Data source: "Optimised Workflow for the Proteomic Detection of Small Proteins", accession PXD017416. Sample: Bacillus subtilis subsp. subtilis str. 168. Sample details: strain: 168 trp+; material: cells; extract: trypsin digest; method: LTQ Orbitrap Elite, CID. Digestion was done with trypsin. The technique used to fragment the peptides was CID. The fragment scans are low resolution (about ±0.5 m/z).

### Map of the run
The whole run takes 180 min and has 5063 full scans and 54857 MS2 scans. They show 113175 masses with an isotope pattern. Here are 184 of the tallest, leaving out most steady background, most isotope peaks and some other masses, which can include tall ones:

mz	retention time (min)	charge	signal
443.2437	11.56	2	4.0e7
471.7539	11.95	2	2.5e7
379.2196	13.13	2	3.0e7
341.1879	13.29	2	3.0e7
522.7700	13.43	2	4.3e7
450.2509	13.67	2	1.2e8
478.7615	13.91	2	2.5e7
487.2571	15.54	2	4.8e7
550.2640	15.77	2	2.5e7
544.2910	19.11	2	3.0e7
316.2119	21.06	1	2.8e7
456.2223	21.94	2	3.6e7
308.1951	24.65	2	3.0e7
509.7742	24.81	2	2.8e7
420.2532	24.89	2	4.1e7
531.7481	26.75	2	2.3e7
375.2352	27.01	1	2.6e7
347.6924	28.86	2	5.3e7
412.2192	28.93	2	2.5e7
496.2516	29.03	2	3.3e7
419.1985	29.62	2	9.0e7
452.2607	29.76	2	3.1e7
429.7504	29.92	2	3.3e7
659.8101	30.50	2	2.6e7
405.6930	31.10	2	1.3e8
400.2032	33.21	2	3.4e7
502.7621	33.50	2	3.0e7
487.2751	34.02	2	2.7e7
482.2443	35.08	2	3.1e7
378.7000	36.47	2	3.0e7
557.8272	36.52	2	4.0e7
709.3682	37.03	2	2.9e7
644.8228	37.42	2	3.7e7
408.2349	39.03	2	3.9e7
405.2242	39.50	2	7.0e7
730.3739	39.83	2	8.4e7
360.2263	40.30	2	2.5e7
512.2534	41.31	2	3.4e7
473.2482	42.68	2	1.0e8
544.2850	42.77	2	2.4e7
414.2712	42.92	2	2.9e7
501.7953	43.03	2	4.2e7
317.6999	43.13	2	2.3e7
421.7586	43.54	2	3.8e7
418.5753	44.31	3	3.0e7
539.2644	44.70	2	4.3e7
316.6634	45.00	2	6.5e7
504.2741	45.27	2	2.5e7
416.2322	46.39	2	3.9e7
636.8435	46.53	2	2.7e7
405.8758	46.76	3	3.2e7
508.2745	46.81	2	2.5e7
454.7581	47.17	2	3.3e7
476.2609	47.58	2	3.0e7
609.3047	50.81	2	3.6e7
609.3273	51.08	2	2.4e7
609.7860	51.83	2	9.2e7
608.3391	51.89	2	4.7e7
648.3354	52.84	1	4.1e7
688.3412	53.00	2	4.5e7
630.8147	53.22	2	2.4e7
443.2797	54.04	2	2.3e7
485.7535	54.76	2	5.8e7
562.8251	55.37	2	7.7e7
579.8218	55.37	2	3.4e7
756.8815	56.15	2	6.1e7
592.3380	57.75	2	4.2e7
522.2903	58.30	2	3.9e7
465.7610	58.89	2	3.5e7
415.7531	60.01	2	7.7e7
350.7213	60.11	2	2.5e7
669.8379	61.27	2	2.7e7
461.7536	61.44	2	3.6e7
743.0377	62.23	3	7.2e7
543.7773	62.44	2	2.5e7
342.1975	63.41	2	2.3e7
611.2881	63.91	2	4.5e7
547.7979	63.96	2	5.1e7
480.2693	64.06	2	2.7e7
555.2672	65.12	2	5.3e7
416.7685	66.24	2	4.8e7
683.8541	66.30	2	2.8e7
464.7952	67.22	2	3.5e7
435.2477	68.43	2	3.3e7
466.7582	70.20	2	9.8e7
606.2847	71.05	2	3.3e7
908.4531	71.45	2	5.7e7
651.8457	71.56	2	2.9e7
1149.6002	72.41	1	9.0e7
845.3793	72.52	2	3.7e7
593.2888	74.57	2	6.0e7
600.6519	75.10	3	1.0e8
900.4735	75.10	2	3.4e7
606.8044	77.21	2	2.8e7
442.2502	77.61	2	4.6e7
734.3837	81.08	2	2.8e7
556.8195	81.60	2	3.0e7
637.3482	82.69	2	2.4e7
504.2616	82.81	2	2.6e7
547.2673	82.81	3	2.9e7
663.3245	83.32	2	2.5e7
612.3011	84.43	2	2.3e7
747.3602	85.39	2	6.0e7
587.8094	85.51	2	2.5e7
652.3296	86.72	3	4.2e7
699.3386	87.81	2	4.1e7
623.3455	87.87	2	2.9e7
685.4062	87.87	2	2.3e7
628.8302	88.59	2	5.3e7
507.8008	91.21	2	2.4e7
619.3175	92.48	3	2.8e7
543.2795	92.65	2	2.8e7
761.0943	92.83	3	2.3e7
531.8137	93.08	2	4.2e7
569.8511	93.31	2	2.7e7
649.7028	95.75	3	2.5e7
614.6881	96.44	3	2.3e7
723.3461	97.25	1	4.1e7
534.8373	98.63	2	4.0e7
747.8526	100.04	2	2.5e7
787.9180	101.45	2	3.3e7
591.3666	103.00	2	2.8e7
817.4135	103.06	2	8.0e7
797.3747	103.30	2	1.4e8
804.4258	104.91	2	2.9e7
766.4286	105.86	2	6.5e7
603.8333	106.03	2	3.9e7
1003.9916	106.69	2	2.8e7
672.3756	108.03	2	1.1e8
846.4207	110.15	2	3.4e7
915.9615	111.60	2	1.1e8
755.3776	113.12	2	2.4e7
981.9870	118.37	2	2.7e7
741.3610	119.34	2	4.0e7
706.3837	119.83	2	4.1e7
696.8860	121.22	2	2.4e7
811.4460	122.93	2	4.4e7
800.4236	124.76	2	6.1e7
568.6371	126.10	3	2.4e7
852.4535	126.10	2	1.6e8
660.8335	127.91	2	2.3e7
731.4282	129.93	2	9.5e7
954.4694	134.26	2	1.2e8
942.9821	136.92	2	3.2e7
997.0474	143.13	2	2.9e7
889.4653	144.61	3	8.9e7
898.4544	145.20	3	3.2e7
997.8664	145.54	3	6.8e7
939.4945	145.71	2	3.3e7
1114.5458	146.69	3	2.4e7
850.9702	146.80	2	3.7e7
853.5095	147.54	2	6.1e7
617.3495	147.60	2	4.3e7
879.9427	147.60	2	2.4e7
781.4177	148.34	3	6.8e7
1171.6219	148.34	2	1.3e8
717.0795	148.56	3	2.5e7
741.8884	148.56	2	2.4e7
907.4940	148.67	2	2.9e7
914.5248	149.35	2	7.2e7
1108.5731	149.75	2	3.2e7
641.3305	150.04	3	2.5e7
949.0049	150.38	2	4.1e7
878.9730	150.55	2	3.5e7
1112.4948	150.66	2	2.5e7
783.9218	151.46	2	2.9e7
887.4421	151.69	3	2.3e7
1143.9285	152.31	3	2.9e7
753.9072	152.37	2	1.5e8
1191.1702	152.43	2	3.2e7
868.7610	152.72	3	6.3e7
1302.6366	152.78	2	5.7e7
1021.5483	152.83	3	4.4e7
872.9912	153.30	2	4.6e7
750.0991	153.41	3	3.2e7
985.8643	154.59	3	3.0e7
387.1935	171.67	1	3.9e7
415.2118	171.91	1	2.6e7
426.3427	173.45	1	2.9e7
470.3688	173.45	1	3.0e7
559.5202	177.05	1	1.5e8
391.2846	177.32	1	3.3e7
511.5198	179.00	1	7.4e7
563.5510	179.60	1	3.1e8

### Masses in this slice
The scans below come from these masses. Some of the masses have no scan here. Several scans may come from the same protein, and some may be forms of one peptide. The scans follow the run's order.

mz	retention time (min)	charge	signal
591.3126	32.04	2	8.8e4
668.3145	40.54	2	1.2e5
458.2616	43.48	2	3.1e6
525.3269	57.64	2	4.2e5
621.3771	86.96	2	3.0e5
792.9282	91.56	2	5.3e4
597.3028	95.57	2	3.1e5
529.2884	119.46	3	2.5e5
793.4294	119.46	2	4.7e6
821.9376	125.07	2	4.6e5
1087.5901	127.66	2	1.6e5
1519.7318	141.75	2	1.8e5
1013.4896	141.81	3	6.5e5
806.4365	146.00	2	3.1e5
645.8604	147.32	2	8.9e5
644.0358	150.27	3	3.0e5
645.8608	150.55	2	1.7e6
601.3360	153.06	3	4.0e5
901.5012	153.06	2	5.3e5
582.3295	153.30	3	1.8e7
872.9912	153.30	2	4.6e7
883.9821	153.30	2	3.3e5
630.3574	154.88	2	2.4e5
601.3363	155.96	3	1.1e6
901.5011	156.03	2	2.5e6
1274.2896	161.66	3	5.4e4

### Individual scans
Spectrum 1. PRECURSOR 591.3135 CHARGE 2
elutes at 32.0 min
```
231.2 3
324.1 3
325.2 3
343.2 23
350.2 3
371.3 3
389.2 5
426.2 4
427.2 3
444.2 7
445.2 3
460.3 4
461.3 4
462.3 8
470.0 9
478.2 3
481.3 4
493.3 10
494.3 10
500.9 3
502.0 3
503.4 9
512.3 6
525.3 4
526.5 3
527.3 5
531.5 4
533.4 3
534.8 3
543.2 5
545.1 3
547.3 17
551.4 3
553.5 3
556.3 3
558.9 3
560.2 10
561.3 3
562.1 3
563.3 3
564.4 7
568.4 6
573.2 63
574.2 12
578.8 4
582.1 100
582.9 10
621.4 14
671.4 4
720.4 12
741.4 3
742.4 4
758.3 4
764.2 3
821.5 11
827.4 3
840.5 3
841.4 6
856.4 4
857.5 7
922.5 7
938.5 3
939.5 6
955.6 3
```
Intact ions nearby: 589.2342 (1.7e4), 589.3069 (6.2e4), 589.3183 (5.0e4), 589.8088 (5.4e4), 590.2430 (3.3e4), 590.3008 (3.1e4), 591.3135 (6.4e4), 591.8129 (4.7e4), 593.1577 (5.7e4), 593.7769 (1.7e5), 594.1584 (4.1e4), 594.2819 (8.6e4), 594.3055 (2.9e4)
Labelled peaks: 493.3 -> y4, 621.4 -> y5, 720.4 -> y6, 821.5 -> y7, 922.5 -> y8, 462.3 -> b5, 503.4 -> y9-H2O²⁺, 343.2 -> b4-H2O, 444.2 -> b5-H2O, 671.4 -> b7-H2O, 582.1 -> precursor-H2O²⁺
Match: TGTTTVQFQAK
Conf.: 85%

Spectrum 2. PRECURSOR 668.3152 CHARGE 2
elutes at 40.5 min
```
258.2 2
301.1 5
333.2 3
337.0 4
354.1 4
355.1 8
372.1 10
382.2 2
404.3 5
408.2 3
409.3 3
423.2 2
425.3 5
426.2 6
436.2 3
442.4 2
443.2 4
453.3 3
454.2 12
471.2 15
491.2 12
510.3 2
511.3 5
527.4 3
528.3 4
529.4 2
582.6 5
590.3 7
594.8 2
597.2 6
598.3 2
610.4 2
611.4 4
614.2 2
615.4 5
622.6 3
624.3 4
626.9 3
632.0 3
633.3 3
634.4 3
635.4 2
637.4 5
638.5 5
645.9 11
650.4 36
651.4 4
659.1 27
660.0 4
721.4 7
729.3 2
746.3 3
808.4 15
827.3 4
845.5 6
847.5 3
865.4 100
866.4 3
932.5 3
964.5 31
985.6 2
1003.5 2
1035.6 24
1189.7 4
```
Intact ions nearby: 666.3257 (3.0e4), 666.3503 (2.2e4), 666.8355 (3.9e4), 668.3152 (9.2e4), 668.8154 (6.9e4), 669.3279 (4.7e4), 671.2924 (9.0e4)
Labelled peaks: 333.2 -> y3, 404.3 -> y4, 491.2 -> y5, 590.3 -> y6, 721.4 -> y7, 808.4 -> y8, 865.4 -> y9, 964.5 -> y10, 1035.6 -> y11, 611.4 -> y13²⁺, 301.1 -> b3, 372.1 -> b4, 471.2 -> b5, 528.3 -> b6, 615.4 -> b7, 746.3 -> b8, 845.5 -> b9, 932.5 -> b10, 1003.5 -> b11, 1189.7 -> b13, 258.2 -> y2-H2O, 847.5 -> y9-H2O, 354.1 -> b4-H2O, 355.1 -> b4-NH3, 453.3 -> b5-H2O, 454.2 -> b5-NH3, 510.3 -> b6-H2O, 511.3 -> b6-NH3, 597.2 -> b7-H2O, 729.3 -> b8-NH3, 827.3 -> b9-H2O, 985.6 -> b11-H2O, 443.2 -> a5, 659.1 -> precursor-H2O²⁺, 866.4 -> y9 iso1
Match: NGEAVGSMVSAGEK
Conf.: 99%

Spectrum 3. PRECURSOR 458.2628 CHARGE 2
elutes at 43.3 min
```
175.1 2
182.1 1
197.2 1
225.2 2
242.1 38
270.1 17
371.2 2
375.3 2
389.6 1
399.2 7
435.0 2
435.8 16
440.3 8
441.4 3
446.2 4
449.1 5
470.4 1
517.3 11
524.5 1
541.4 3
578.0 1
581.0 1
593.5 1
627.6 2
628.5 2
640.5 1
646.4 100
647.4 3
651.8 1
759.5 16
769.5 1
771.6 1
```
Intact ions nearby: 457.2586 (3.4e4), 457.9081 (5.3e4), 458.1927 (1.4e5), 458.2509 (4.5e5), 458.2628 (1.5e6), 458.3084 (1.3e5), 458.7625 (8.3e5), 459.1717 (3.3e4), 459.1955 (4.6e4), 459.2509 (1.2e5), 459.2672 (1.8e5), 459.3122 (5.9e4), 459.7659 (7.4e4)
Labelled peaks: no ion series assigned
Match: unknown

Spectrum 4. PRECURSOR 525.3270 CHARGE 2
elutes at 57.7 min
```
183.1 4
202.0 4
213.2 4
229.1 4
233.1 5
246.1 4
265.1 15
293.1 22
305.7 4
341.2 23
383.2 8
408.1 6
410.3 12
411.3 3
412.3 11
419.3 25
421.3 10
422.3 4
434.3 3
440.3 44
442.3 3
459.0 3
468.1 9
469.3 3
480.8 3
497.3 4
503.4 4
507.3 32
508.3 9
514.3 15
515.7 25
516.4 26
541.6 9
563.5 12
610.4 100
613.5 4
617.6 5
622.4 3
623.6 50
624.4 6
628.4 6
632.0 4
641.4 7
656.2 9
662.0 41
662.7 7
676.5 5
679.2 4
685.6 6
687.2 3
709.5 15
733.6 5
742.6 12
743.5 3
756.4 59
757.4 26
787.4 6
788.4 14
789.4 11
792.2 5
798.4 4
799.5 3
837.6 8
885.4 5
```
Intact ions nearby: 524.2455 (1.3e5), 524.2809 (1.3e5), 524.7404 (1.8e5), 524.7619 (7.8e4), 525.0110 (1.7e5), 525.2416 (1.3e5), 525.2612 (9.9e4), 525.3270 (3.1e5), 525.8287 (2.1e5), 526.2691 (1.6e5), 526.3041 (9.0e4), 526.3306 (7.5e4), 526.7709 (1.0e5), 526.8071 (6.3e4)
Labelled peaks: 246.1 -> y2, 442.3 -> y4, 610.4 -> y6, 709.5 -> y7, 837.6 -> y8, 419.3 -> y8²⁺, 213.2 -> b2, 341.2 -> b3, 440.3 -> b4, 229.1 -> y2-NH3, 787.4 -> b8-NH3, 412.3 -> a4, 516.4 -> precursor-H2O²⁺
Match: LVQVPAPVAR
Conf.: 99%

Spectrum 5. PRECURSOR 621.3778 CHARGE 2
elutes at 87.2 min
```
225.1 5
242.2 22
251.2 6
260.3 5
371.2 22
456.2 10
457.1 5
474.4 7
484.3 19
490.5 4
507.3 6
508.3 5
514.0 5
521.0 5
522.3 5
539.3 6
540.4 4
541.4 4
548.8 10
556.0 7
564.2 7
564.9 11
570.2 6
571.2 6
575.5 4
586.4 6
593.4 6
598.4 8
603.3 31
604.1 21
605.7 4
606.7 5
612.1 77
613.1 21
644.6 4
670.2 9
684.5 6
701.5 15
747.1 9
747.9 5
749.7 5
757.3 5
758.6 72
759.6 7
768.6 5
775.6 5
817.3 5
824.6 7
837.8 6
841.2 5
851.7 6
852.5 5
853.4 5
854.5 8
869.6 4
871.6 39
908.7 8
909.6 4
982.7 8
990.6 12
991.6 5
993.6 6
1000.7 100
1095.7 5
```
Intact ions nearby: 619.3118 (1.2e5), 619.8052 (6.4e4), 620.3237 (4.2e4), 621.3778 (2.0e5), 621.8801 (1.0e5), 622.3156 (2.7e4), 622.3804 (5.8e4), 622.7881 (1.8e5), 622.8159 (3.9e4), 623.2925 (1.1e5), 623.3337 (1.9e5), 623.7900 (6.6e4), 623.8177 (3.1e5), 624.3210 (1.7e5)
Labelled peaks: 260.3 -> y2, 474.4 -> y4, 644.6 -> y6, 701.5 -> y7, 758.6 -> y8, 871.6 -> y9, 1000.7 -> y10, 564.9 -> y11²⁺, 242.2 -> b2, 371.2 -> b3, 484.3 -> b4, 541.4 -> b5, 598.4 -> b6, 768.6 -> b8, 869.6 -> b9, 1095.7 -> b11, 684.5 -> y7-NH3, 982.7 -> b10 or y10-H2O, 612.1 -> precursor-H2O²⁺, 759.6 -> y8 iso1
Match: LQEIGGGLTIIK
Conf.: 99%

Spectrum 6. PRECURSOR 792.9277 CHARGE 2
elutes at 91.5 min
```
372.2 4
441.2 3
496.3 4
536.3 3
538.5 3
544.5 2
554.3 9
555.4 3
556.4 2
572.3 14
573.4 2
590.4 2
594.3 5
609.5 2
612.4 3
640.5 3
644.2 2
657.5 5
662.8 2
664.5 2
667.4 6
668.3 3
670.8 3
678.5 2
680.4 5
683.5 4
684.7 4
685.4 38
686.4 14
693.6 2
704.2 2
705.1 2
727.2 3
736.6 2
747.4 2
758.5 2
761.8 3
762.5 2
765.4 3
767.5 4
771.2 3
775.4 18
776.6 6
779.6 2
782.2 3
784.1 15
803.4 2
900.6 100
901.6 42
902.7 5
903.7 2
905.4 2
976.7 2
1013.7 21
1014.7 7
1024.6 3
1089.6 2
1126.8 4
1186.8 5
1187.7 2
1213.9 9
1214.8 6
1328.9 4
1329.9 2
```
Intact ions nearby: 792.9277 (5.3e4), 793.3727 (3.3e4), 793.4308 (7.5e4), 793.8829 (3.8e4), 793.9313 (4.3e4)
Labelled peaks: 590.4 -> y6, 803.4 -> y8, 900.6 -> y9, 1013.7 -> y10, 1126.8 -> y11, 572.3 -> b5, 685.4 -> b6, 441.2 -> b4-H2O, 554.3 -> b5-H2O, 667.4 -> b6-H2O, 657.5 -> a6, 784.1 -> precursor-H2O²⁺, 555.4 -> b5-H2O iso1, 668.3 -> b6-H2O iso1, 686.4 -> b6 iso1, 901.6 -> y9 iso1, 1014.7 -> y10 iso1
Match: EAEELIPNVTTAAVK
Conf.: 90%

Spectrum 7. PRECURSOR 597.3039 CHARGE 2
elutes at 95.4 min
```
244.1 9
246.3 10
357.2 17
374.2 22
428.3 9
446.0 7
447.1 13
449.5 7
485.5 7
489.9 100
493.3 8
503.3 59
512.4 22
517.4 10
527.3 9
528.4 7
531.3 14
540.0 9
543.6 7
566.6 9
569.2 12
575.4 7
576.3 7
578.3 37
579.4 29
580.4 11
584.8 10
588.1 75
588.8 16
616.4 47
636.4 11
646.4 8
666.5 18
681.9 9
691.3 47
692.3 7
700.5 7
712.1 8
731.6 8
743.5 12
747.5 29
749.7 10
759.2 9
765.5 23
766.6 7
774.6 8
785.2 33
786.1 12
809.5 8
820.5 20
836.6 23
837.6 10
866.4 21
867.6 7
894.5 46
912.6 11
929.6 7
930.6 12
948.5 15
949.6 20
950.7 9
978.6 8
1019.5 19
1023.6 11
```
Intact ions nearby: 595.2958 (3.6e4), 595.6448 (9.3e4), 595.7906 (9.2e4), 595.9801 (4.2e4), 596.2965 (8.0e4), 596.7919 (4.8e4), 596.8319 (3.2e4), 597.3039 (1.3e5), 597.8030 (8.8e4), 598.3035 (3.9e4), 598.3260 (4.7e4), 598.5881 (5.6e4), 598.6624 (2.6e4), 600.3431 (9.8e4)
Labelled peaks: 246.3 -> y2, 374.2 -> y3, 503.3 -> y4, 616.4 -> y5, 747.5 -> y6, 894.5 -> y7, 1023.6 -> y8, 512.4 -> y8²⁺, 578.3 -> b5, 691.3 -> b6, 820.5 -> b7, 948.5 -> b8, 1019.5 -> b9, 930.6 -> b8-H2O, 588.1 -> precursor-H2O²⁺, 692.3 -> b6 iso1
Match: GIEFMLEQAR
Conf.: 99%

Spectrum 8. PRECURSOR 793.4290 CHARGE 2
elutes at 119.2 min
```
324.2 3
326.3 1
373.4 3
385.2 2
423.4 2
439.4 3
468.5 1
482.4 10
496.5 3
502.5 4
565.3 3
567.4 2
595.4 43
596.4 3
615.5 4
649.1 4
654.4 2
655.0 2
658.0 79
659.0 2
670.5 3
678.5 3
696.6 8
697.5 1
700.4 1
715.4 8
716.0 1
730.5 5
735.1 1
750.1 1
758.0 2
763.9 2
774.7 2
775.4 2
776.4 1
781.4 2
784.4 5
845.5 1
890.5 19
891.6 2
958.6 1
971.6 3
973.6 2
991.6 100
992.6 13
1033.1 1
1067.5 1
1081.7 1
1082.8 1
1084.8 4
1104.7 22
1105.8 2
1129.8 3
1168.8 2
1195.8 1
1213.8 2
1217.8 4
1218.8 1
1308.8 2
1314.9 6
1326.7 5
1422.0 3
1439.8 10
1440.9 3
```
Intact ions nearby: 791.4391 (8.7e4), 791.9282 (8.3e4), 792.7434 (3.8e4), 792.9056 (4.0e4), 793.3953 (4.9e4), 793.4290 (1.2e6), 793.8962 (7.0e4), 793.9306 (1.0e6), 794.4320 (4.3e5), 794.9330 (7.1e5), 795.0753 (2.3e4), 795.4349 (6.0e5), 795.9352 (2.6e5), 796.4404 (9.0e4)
Labelled peaks: 373.4 -> y3, 502.5 -> y4, 615.5 -> y5, 730.5 -> y6, 890.5 -> y7, 991.6 -> y8, 496.5 -> y8²⁺, 1104.7 -> y9, 1217.8 -> y10, 1314.9 -> y11, 658.0 -> y11²⁺, 715.4 -> y12²⁺, 482.4 -> b5, 595.4 -> b6, 696.6 -> b7, 971.6 -> b9, 1084.8 -> b10, 1213.8 -> b11, 1326.7 -> b12, 1439.8 -> b13, 678.5 -> b7-H2O, 567.4 -> a6, 596.4 -> b6 iso1, 697.5 -> b7 iso1, 891.6 -> y7 iso1, 992.6 -> y8 iso1, 1105.8 -> y9 iso1, 1218.8 -> y10 iso1, 1440.9 -> b13 iso1
Match: VGDPLITC(cam)DLELIK
Conf.: 99%

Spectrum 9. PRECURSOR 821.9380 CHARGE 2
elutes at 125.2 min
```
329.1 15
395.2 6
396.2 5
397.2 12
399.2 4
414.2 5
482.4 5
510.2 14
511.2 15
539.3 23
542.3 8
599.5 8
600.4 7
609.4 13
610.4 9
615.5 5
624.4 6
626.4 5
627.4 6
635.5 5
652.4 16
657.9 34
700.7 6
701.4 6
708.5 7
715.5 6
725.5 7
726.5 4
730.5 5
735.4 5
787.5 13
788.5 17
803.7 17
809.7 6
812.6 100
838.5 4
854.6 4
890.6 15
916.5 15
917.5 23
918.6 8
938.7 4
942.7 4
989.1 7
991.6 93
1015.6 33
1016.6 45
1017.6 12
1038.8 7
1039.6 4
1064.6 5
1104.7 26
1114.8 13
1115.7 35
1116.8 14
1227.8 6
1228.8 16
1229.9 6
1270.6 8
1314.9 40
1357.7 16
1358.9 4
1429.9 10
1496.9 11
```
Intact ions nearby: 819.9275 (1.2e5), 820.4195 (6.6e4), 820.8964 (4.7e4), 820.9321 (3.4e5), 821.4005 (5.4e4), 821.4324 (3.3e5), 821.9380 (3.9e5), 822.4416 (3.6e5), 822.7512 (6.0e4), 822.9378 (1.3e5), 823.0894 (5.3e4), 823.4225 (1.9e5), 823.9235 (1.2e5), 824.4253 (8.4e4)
Against scan 8, this peptide measures about 57.02 Da heavier. The peaks in common include that scan's y5, y6, y7, y8, y9, y11, y11²⁺ and y12²⁺. Moved by the same mass: scan 8's b5 to 539.3, b6 to 652.4, b11 to 1270.6, b13 to 1496.9.
Labelled peaks: 615.5 -> y5, 730.5 -> y6, 890.6 -> y7, 991.6 -> y8, 1104.7 -> y9, 609.4 -> y10²⁺, 1314.9 -> y11, 657.9 -> y11²⁺, 1429.9 -> y12, 715.5 -> y12²⁺, 329.1 -> b3, 539.3 -> b5, 652.4 -> b6, 1270.6 -> b11, 1496.9 -> b13, 735.4 -> b7-H2O, 511.2 -> a5, 624.4 -> a6, 725.5 -> a7, 812.6 -> precursor-H2O²⁺
Match: (cam)-VGDPLITC(cam)DLELIK
Conf.: 70%

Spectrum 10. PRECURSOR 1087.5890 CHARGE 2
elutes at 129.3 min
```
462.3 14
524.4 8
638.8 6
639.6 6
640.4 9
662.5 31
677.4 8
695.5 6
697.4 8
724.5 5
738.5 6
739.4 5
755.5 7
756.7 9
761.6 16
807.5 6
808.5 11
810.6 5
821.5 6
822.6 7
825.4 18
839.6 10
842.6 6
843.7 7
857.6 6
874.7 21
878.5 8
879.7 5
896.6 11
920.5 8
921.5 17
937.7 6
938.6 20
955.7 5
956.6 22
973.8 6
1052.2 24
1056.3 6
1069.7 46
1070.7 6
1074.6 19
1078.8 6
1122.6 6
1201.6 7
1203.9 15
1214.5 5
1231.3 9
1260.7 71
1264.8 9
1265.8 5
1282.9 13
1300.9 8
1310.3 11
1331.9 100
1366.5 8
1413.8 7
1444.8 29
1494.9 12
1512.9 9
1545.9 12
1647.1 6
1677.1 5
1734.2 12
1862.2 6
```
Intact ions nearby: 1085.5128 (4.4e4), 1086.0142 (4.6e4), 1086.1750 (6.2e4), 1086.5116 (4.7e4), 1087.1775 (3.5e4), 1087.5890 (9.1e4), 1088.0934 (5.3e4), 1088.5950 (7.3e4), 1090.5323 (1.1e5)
Labelled peaks: 462.3 -> y3, 662.5 -> y5, 761.6 -> y6, 874.7 -> y7, 973.8 -> y8, 1074.6 -> y9, 1203.9 -> y10, 1260.7 -> y11, 1331.9 -> y12, 1444.8 -> y13, 1545.9 -> y14, 1647.1 -> y15, 1734.2 -> y16, 1862.2 -> y17, 843.7 -> b8, 1201.6 -> b12, 1300.9 -> b13, 1413.8 -> b14, 1512.9 -> b15, 857.6 -> y7-NH3, 955.7 -> y8-H2O, 956.6 -> y8-NH3, 825.4 -> b8-H2O, 896.6 -> b9-H2O, 1282.9 -> b13-H2O, 1494.9 -> b15-H2O, 1078.8 -> precursor-H2O²⁺
Match: QAIQSTTIAGETVIVSIWEK
Conf.: 95%

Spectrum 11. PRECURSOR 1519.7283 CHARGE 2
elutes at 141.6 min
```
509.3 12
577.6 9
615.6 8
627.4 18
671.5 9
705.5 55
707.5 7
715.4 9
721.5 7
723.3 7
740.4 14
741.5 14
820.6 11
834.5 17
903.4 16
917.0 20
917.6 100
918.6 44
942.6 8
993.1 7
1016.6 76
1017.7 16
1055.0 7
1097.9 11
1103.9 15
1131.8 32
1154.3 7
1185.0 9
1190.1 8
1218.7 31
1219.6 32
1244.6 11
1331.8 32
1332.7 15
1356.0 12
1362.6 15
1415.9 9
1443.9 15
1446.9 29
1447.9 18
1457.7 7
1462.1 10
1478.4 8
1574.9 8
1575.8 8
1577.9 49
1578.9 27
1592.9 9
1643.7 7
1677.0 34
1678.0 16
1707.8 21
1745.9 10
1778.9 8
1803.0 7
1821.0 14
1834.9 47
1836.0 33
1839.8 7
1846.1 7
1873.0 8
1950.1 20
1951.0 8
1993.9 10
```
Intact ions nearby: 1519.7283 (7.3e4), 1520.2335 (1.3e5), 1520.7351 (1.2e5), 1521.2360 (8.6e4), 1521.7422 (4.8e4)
Labelled peaks: 509.3 -> y4, 705.5 -> y6, 820.6 -> y7, 917.6 -> y8, 1016.6 -> y9, 1131.8 -> y10, 1218.7 -> y11, 1331.8 -> y12, 1446.9 -> y13, 1577.9 -> y14, 1677.0 -> y15, 1834.9 -> y17, 1950.1 -> y18, 671.5 -> b6, 834.5 -> b7, 1362.6 -> b13, 1592.9 -> b15, 1707.8 -> b16, 1821.0 -> b17, 1244.6 -> b12-NH3, 1443.9 -> b14-H2O, 1574.9 -> b15-H2O, 1803.0 -> b17-H2O, 918.6 -> y8 iso1, 1017.7 -> y9 iso1, 1332.7 -> y12 iso1, 1447.9 -> y13 iso1, 1575.8 -> b15-H2O iso1, 1578.9 -> y14 iso1, 1678.0 -> y15 iso1, 1836.0 -> y17 iso1, 1951.0 -> y18 iso1
Match: VTEEVIYSPADGTVMDLSDVPDPVFSQK
Conf.: 99%

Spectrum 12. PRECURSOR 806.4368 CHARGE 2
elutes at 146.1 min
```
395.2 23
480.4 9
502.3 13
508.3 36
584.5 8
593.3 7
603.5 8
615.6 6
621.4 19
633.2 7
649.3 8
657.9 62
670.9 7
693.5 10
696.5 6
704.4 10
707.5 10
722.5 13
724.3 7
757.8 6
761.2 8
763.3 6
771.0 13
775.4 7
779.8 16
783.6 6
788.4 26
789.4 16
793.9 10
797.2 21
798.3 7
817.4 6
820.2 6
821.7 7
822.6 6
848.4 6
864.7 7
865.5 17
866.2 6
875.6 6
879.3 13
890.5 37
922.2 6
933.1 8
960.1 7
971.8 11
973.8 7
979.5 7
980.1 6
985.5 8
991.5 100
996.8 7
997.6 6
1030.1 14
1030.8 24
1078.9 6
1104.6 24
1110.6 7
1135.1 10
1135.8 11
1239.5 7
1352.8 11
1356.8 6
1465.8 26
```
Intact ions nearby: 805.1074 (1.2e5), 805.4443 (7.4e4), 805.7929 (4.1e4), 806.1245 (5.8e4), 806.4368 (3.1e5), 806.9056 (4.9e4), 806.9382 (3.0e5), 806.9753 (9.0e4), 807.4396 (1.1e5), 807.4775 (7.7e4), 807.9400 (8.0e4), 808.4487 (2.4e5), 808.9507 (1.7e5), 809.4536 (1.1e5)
Compared with scan 8, the neutral mass is about 26.02 Da heavier. Shared peaks include scan 8's y4, y7, y8, y9 and y11²⁺. Moved by the same mass: that scan's b5 to 508.3, b6 to 621.4, b7 to 722.5, b9 to 997.6, b10 to 1110.6.
Labelled peaks: 502.3 -> y4, 890.5 -> y7, 991.5 -> y8, 1104.6 -> y9, 657.9 -> y11²⁺, 395.2 -> b4, 508.3 -> b5, 621.4 -> b6, 722.5 -> b7, 997.6 -> b9, 1110.6 -> b10, 1352.8 -> b12, 1465.8 -> b13, 603.5 -> b6-H2O, 704.4 -> b7-H2O, 979.5 -> b9-H2O, 480.4 -> a5
Match: (+26)-VGDPLITC(cam)DLELIK
Conf.: 90%

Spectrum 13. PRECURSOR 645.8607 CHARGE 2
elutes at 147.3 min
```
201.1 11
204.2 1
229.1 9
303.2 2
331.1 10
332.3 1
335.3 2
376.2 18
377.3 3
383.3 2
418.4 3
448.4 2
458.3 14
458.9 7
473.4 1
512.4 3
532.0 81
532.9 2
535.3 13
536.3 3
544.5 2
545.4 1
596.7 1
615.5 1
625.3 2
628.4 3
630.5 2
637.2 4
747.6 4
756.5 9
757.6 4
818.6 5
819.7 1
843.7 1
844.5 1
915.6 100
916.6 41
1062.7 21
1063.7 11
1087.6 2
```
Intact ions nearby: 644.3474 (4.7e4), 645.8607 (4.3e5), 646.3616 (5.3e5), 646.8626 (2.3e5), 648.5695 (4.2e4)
Labelled peaks: no ion series assigned
Match: no reliable match

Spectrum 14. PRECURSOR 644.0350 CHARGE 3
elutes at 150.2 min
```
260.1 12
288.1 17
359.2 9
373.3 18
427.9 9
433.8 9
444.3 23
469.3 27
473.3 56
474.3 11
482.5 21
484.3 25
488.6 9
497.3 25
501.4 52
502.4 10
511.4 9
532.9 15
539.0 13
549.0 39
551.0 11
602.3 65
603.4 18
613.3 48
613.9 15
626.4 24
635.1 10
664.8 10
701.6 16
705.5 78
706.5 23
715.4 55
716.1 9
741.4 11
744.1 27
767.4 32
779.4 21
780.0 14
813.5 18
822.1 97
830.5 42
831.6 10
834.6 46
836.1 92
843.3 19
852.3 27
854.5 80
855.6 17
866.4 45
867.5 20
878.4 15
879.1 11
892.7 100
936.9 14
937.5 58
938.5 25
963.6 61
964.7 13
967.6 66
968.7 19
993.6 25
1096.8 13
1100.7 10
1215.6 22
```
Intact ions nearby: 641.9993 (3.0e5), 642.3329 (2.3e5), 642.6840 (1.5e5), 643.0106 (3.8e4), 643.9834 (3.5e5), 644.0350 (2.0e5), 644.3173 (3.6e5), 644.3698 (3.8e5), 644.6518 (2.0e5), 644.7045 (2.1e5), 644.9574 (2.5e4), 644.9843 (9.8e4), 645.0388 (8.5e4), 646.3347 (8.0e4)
Labelled peaks: 260.1 -> y2, 373.3 -> y3, 444.3 -> y4, 501.4 -> y5, 705.5 -> y7, 834.6 -> y8, 963.6 -> y9, 482.5 -> y9²⁺, 539.0 -> y10²⁺, 767.4 -> y14²⁺, 511.4 -> b4, 626.4 -> b5, 741.4 -> b6, 854.5 -> b7, 427.9 -> b7²⁺, 967.6 -> b8, 1096.8 -> b9, 549.0 -> b9²⁺, 613.3 -> b10²⁺, 715.4 -> b12²⁺, 744.1 -> b13²⁺, 779.4 -> b14²⁺, 836.1 -> b15²⁺, 892.7 -> b16²⁺, 484.3 -> b8²⁺ or y5-NH3, 502.4 -> y5 iso1, 706.5 -> y7 iso1, 855.6 -> b7 iso1, 964.7 -> y9 iso1, 968.7 -> b8 iso1
Match: (cam)-KIVLDDLIEEGFGALIK
Conf.: 50%
Not ruled out: K(cam)IVLDDLIEEGFGALIK (5%)
Same sequence; the site is what is uncertain.

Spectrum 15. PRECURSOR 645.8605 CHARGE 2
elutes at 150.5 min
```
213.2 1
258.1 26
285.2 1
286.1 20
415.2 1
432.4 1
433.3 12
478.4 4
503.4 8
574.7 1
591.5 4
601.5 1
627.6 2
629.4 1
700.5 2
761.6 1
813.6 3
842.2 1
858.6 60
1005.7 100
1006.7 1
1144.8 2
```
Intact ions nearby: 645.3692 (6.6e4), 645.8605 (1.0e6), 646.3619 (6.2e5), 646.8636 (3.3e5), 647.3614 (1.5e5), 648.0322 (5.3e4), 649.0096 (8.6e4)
Labelled peaks: 478.4 -> y4, 591.5 -> y5, 858.6 -> y8, 1005.7 -> y9, 503.4 -> y9²⁺, 286.1 -> b2, 433.3 -> b3, 601.5 -> b5, 700.5 -> b6, 813.6 -> b7, 1144.8 -> b10, 258.1 -> a2, 1006.7 -> y9 iso1
Match: (cam)-DIFPAVLSLMK
Conf.: 55%
Not ruled out: D(cam)IFPAVLSLMK (15%)
Same sequence; the site is what is uncertain.

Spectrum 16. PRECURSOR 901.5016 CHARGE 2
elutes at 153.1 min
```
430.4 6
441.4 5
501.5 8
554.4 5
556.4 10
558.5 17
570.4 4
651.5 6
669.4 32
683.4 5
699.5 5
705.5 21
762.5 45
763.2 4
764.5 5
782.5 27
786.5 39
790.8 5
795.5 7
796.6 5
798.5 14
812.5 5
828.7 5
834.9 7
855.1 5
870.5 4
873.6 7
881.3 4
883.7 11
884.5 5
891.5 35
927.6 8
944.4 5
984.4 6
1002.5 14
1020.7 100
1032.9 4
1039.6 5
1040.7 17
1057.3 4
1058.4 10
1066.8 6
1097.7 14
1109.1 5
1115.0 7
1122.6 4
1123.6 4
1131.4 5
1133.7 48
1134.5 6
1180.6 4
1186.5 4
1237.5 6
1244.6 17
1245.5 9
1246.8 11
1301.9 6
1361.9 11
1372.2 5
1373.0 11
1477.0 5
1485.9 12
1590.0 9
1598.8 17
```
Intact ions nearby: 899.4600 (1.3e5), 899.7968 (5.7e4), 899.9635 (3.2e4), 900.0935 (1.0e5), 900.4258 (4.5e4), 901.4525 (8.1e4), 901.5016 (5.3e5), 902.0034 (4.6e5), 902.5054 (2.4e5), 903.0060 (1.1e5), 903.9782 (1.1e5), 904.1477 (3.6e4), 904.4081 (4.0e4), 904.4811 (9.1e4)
Labelled peaks: no ion series assigned
Match: no confident match

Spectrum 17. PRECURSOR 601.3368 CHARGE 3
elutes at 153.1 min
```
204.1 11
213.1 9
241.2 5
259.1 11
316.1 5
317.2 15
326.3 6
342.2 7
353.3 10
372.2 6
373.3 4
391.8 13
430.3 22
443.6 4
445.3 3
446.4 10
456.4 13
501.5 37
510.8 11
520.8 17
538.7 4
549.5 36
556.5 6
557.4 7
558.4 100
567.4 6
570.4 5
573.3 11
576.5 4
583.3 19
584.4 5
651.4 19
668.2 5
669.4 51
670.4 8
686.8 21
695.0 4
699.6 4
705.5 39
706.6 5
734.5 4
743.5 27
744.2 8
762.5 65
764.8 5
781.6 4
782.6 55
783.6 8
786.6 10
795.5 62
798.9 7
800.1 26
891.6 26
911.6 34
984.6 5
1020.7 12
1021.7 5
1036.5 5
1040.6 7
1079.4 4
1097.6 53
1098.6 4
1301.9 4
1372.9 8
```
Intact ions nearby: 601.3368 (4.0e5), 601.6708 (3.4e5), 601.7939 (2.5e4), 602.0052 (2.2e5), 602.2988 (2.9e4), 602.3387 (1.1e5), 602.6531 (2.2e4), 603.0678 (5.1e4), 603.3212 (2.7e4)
Labelled peaks: no ion series assigned
Match: unassigned

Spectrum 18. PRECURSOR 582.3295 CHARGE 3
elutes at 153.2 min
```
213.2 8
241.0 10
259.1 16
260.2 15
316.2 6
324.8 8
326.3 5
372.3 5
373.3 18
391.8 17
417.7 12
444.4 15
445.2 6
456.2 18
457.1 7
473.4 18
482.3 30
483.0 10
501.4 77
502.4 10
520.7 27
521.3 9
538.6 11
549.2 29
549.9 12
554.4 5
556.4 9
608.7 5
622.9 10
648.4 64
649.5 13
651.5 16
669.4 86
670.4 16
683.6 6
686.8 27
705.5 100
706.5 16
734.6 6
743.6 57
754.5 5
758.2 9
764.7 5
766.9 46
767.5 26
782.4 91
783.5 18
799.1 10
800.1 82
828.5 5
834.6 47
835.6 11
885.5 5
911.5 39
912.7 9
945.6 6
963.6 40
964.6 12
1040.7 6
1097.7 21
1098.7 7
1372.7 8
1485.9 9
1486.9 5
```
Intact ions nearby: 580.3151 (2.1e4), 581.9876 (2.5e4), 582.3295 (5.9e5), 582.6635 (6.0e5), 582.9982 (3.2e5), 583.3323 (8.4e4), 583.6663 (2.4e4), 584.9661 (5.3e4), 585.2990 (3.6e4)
Labelled peaks: 260.2 -> y2, 373.3 -> y3, 444.4 -> y4, 501.4 -> y5, 648.4 -> y6, 324.8 -> y6²⁺, 705.5 -> y7, 834.6 -> y8, 417.7 -> y8²⁺, 963.6 -> y9, 482.3 -> y9²⁺, 766.9 -> y14²⁺, 213.2 -> b2, 326.3 -> b3, 556.4 -> b5, 669.4 -> b6, 782.4 -> b7, 391.8 -> b7²⁺, 911.5 -> b8, 456.2 -> b8²⁺, 1040.7 -> b9, 520.7 -> b9²⁺, 549.2 -> b10²⁺, 622.9 -> b11²⁺, 1372.7 -> b13, 686.8 -> b13²⁺, 1485.9 -> b14, 743.6 -> b14²⁺, 800.1 -> b15²⁺, 945.6 -> y9-H2O, 473.4 -> y9-H2O²⁺, 734.6 -> b14-H2O²⁺, 754.5 -> a7, 651.5 -> b12²⁺ or b6-H2O, 502.4 -> y5 iso1, 649.5 -> y6 iso1, 670.4 -> b6 iso1, 706.5 -> y7 iso1, 783.5 -> b7 iso1, 835.6 -> y8 iso1, 964.6 -> y9 iso1, 1486.9 -> b14 iso1
Match: IVLDDLIEEGFGALIK
Conf.: 99%

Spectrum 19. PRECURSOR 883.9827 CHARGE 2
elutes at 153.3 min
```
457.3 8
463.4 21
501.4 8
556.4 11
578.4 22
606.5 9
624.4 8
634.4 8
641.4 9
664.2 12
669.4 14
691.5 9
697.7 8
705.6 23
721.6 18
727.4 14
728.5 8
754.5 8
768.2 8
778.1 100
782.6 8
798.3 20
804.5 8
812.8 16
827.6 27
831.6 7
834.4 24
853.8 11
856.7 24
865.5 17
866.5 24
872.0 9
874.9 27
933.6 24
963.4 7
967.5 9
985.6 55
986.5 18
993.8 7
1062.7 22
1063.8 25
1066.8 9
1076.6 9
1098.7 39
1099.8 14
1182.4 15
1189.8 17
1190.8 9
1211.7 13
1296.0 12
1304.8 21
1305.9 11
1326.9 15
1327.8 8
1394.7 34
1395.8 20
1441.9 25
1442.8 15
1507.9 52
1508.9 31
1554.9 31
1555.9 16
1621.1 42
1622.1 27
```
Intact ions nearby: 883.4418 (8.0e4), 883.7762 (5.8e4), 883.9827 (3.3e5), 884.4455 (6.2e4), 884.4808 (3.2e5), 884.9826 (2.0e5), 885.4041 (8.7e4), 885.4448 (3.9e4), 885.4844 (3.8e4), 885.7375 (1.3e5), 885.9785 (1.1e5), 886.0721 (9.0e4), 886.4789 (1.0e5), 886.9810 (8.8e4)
Relative to scan 18, this peptide measures about 21.98 Da heavier. The peaks in common include scan 18's b5, b6, b7, y5, y7 and y8. Shifted by that mass: scan 18's b8 to 933.6, b9 to 1062.7, b13 to 1394.7, b14 to 1507.9, y9 to 985.6.
Labelled peaks: 501.4 -> y5, 705.6 -> y7, 834.4 -> y8, 985.6 -> y9, 1098.7 -> y10, 1211.7 -> y11, 606.5 -> y11²⁺, 1326.9 -> y12, 664.2 -> y12²⁺, 1441.9 -> y13, 721.6 -> y13²⁺, 1554.9 -> y14, 778.1 -> y14²⁺, 827.6 -> y15²⁺, 556.4 -> b5, 669.4 -> b6, 782.6 -> b7, 933.6 -> b8, 1062.7 -> b9, 1394.7 -> b13, 1507.9 -> b14, 1621.1 -> b15, 967.5 -> y9-H2O, 641.4 -> a6, 754.5 -> a7, 874.9 -> precursor-H2O²⁺, 986.5 -> y9 iso1, 1099.8 -> y10 iso1, 1327.8 -> y12 iso1, 1395.8 -> b13 iso1, 1442.8 -> y13 iso1, 1508.9 -> b14 iso1, 1555.9 -> y14 iso1, 1622.1 -> b15 iso1
Match: IVLDDLIEEGFGALIK and a sodium ion in place of a proton (+21.982 Da), position not fixed by the fragments
Conf.: 90%

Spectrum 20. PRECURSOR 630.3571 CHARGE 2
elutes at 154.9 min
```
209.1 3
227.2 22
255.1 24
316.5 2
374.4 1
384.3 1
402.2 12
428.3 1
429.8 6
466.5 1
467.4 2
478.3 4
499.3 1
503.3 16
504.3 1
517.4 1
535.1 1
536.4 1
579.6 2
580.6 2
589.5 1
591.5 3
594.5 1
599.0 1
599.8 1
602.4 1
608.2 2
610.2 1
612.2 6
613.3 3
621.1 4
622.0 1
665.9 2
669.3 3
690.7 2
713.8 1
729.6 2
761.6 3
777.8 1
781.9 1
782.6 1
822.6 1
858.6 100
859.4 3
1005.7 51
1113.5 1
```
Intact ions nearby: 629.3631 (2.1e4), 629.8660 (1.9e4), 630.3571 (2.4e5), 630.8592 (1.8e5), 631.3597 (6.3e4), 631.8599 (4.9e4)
Labelled peaks: 478.3 -> y4, 591.5 -> y5, 761.6 -> y7, 858.6 -> y8, 429.8 -> y8²⁺, 1005.7 -> y9, 503.3 -> y9²⁺, 255.1 -> b2, 402.2 -> b3, 669.3 -> b6, 227.2 -> a2, 859.4 -> y8 iso1
Match: (+26)-DIFPAVLSLMK
Conf.: 80%

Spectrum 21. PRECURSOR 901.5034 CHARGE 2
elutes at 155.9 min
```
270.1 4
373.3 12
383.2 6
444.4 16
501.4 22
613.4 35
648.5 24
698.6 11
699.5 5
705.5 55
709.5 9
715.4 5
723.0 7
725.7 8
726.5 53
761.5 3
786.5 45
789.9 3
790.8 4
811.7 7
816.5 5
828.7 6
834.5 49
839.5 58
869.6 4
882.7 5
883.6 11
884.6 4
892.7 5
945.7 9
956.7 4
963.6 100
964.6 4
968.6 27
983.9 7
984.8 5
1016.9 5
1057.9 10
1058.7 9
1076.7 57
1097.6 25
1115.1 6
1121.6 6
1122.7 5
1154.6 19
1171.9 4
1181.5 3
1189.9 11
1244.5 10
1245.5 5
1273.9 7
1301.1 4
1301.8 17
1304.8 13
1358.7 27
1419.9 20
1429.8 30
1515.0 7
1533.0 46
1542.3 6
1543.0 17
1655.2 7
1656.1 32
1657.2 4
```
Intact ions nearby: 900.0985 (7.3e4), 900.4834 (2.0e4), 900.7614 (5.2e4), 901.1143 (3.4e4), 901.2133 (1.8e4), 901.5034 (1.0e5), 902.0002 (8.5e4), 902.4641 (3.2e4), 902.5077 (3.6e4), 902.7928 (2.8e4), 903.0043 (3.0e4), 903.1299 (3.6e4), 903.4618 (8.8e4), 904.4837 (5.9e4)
Relative to scan 18, this peptide measures about 57.03 Da heavier. Shared peaks include scan 18's y3, y4, y5, y6, y7, y8 and y9. Moved by the same mass: that scan's b2 to 270.1, b3 to 383.2, b5 to 613.4, b6 to 726.5, b7 to 839.5.
Labelled peaks: 373.3 -> y3, 444.4 -> y4, 501.4 -> y5, 648.5 -> y6, 705.5 -> y7, 834.5 -> y8, 963.6 -> y9, 1076.7 -> y10, 1189.9 -> y11, 1304.8 -> y12, 1419.9 -> y13, 1533.0 -> y14, 270.1 -> b2, 383.2 -> b3, 613.4 -> b5, 726.5 -> b6, 839.5 -> b7, 968.6 -> b8, 1097.6 -> b9, 1154.6 -> b10, 1301.8 -> b11, 1358.7 -> b12, 1429.8 -> b13, 1543.0 -> b14, 1656.1 -> b15, 1171.9 -> y11-H2O, 698.6 -> a6, 811.7 -> a7, 1273.9 -> a11, 892.7 -> precursor-H2O²⁺, 964.6 -> y9 iso1, 1657.2 -> b15 iso1
Match: (cam)-IVLDDLIEEGFGALIK
Conf.: 75%

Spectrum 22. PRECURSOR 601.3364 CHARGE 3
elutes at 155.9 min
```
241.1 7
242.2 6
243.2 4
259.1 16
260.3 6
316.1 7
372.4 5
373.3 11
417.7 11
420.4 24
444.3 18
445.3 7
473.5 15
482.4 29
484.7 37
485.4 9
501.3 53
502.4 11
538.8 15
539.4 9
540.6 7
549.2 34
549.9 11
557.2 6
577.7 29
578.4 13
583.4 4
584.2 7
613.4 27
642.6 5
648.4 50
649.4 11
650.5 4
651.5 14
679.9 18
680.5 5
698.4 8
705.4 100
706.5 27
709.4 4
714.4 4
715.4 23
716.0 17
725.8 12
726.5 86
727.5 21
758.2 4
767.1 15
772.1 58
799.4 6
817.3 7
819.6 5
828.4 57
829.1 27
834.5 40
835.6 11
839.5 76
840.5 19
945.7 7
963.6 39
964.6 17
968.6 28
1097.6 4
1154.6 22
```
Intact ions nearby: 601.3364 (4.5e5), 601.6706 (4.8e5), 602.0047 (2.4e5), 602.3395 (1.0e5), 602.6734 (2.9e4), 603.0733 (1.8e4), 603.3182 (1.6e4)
Compared with scan 18, this peptide measures about 57.02 Da heavier. Recurring here: that scan's y5, y6, y7, y8, y8²⁺, y9, y9²⁺ and y14²⁺. Shifted by that mass, divided by the ion's charge: scan 18's b5 to 613.4, b6 to 726.5, b7 to 839.5, b7²⁺ to 420.4, b8 to 968.6.
Labelled peaks: 260.3 -> y2, 373.3 -> y3, 444.3 -> y4, 501.3 -> y5, 648.4 -> y6, 705.4 -> y7, 834.5 -> y8, 417.7 -> y8²⁺, 963.6 -> y9, 482.4 -> y9²⁺, 538.8 -> y10²⁺, 767.1 -> y14²⁺, 613.4 -> b5, 726.5 -> b6, 839.5 -> b7, 420.4 -> b7²⁺, 968.6 -> b8, 484.7 -> b8²⁺, 1097.6 -> b9, 549.2 -> b9²⁺, 1154.6 -> b10, 577.7 -> b10²⁺, 651.5 -> b11²⁺, 679.9 -> b12²⁺, 715.4 -> b13²⁺, 772.1 -> b14²⁺, 828.4 -> b15²⁺, 473.5 -> y9-H2O²⁺, 819.6 -> b15-H2O²⁺, 698.4 -> a6, 445.3 -> y4 iso1, 502.4 -> y5 iso1, 649.4 -> y6 iso1, 706.5 -> y7 iso1, 727.5 -> b6 iso1, 835.6 -> y8 iso1, 840.5 -> b7 iso1, 964.6 -> y9 iso1
Match: (cam)-IVLDDLIEEGFGALIK
Conf.: 50%

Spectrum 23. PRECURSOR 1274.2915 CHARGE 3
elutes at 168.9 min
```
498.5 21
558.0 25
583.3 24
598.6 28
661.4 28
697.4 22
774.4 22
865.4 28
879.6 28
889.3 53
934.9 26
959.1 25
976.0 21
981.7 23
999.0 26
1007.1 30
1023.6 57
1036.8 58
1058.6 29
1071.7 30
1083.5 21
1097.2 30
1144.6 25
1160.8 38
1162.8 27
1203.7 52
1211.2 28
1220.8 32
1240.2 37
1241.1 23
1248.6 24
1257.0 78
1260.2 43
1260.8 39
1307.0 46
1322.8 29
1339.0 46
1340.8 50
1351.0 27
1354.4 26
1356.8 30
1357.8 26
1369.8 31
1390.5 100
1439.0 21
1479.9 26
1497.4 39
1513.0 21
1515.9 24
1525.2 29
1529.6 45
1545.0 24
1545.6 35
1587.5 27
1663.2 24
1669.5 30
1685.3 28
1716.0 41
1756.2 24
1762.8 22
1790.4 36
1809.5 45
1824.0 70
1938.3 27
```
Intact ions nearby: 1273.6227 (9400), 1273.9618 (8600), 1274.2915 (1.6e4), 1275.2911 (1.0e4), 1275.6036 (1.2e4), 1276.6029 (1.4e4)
Labelled peaks: no ion series assigned
Match: not identified

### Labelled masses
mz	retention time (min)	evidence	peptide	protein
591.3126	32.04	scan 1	TGTTTVQFQAK	dppA
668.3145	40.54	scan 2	NGEAVGSMVSAGEK	ptsA
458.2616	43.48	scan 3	unassigned	-
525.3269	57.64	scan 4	LVQVPAPVAR	adeC
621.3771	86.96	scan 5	LQEIGGGLTIIK	adeC
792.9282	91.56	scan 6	EAEELIPNVTTAAVK	dppA
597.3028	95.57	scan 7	GIEFMLEQAR	adeC
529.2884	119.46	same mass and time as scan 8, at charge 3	VGDPLITC(cam)DLELIK	ptsA
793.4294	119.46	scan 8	VGDPLITC(cam)DLELIK	ptsA
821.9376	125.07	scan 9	(cam)-VGDPLITC(cam)DLELIK (uncertain)	ptsA, if the peptide is right
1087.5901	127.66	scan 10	QAIQSTTIAGETVIVSIWEK	bdhA
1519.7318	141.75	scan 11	VTEEVIYSPADGTVMDLSDVPDPVFSQK	ptsA
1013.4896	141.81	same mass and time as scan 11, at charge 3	VTEEVIYSPADGTVMDLSDVPDPVFSQK	ptsA
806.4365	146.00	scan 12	(+26)-VGDPLITC(cam)DLELIK	ptsA
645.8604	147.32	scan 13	unassigned	-
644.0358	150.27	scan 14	(cam)-KIVLDDLIEEGFGALIK (uncertain)	bdhA, if the peptide is right
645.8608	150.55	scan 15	(cam)-DIFPAVLSLMK (uncertain)	bdhA, if the peptide is right
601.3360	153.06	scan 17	unassigned	-
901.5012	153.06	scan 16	unassigned	-
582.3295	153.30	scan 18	IVLDDLIEEGFGALIK	bdhA
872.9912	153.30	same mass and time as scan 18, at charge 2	IVLDDLIEEGFGALIK	bdhA
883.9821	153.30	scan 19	IVLDDLIEEGFGALIK and a sodium ion in place of a proton (+21.982 Da), position not fixed by the fragments	bdhA
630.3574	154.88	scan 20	(+26)-DIFPAVLSLMK (uncertain)	bdhA, if the peptide is right
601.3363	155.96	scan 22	(cam)-IVLDDLIEEGFGALIK (uncertain)	bdhA, if the peptide is right
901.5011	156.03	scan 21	(cam)-IVLDDLIEEGFGALIK (uncertain)	bdhA, if the peptide is right
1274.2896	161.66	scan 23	unassigned	-

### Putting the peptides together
- Scans 1 and 6: 2 peptides of D-aminopeptidase (dppA, P26902). These scans cover residues 160-174 and 242-252 of its 274 residues.
- Scans 2, 8, 11 and 12: 3 peptides of Phosphotransferase enzyme IIA component PtsA (ptsA, P50829). These scans cover residues 15-42, 113-126 and 140-153 of its 168 residues. Scan 9 may belong here too.
- Scans 4, 5 and 7: 3 peptides of Adenine deaminase (adeC, P39761). These scans cover residues 115-124, 409-418 and 486-497 of its 577 residues.
- Scans 10, 18 and 19: 2 peptides of (R,R)-butanediol dehydrogenase (bdhA, O34788). These scans cover residues 252-271 and 319-334 of its 346 residues. Scans 14, 15, 20, 21 and 22 may belong here too.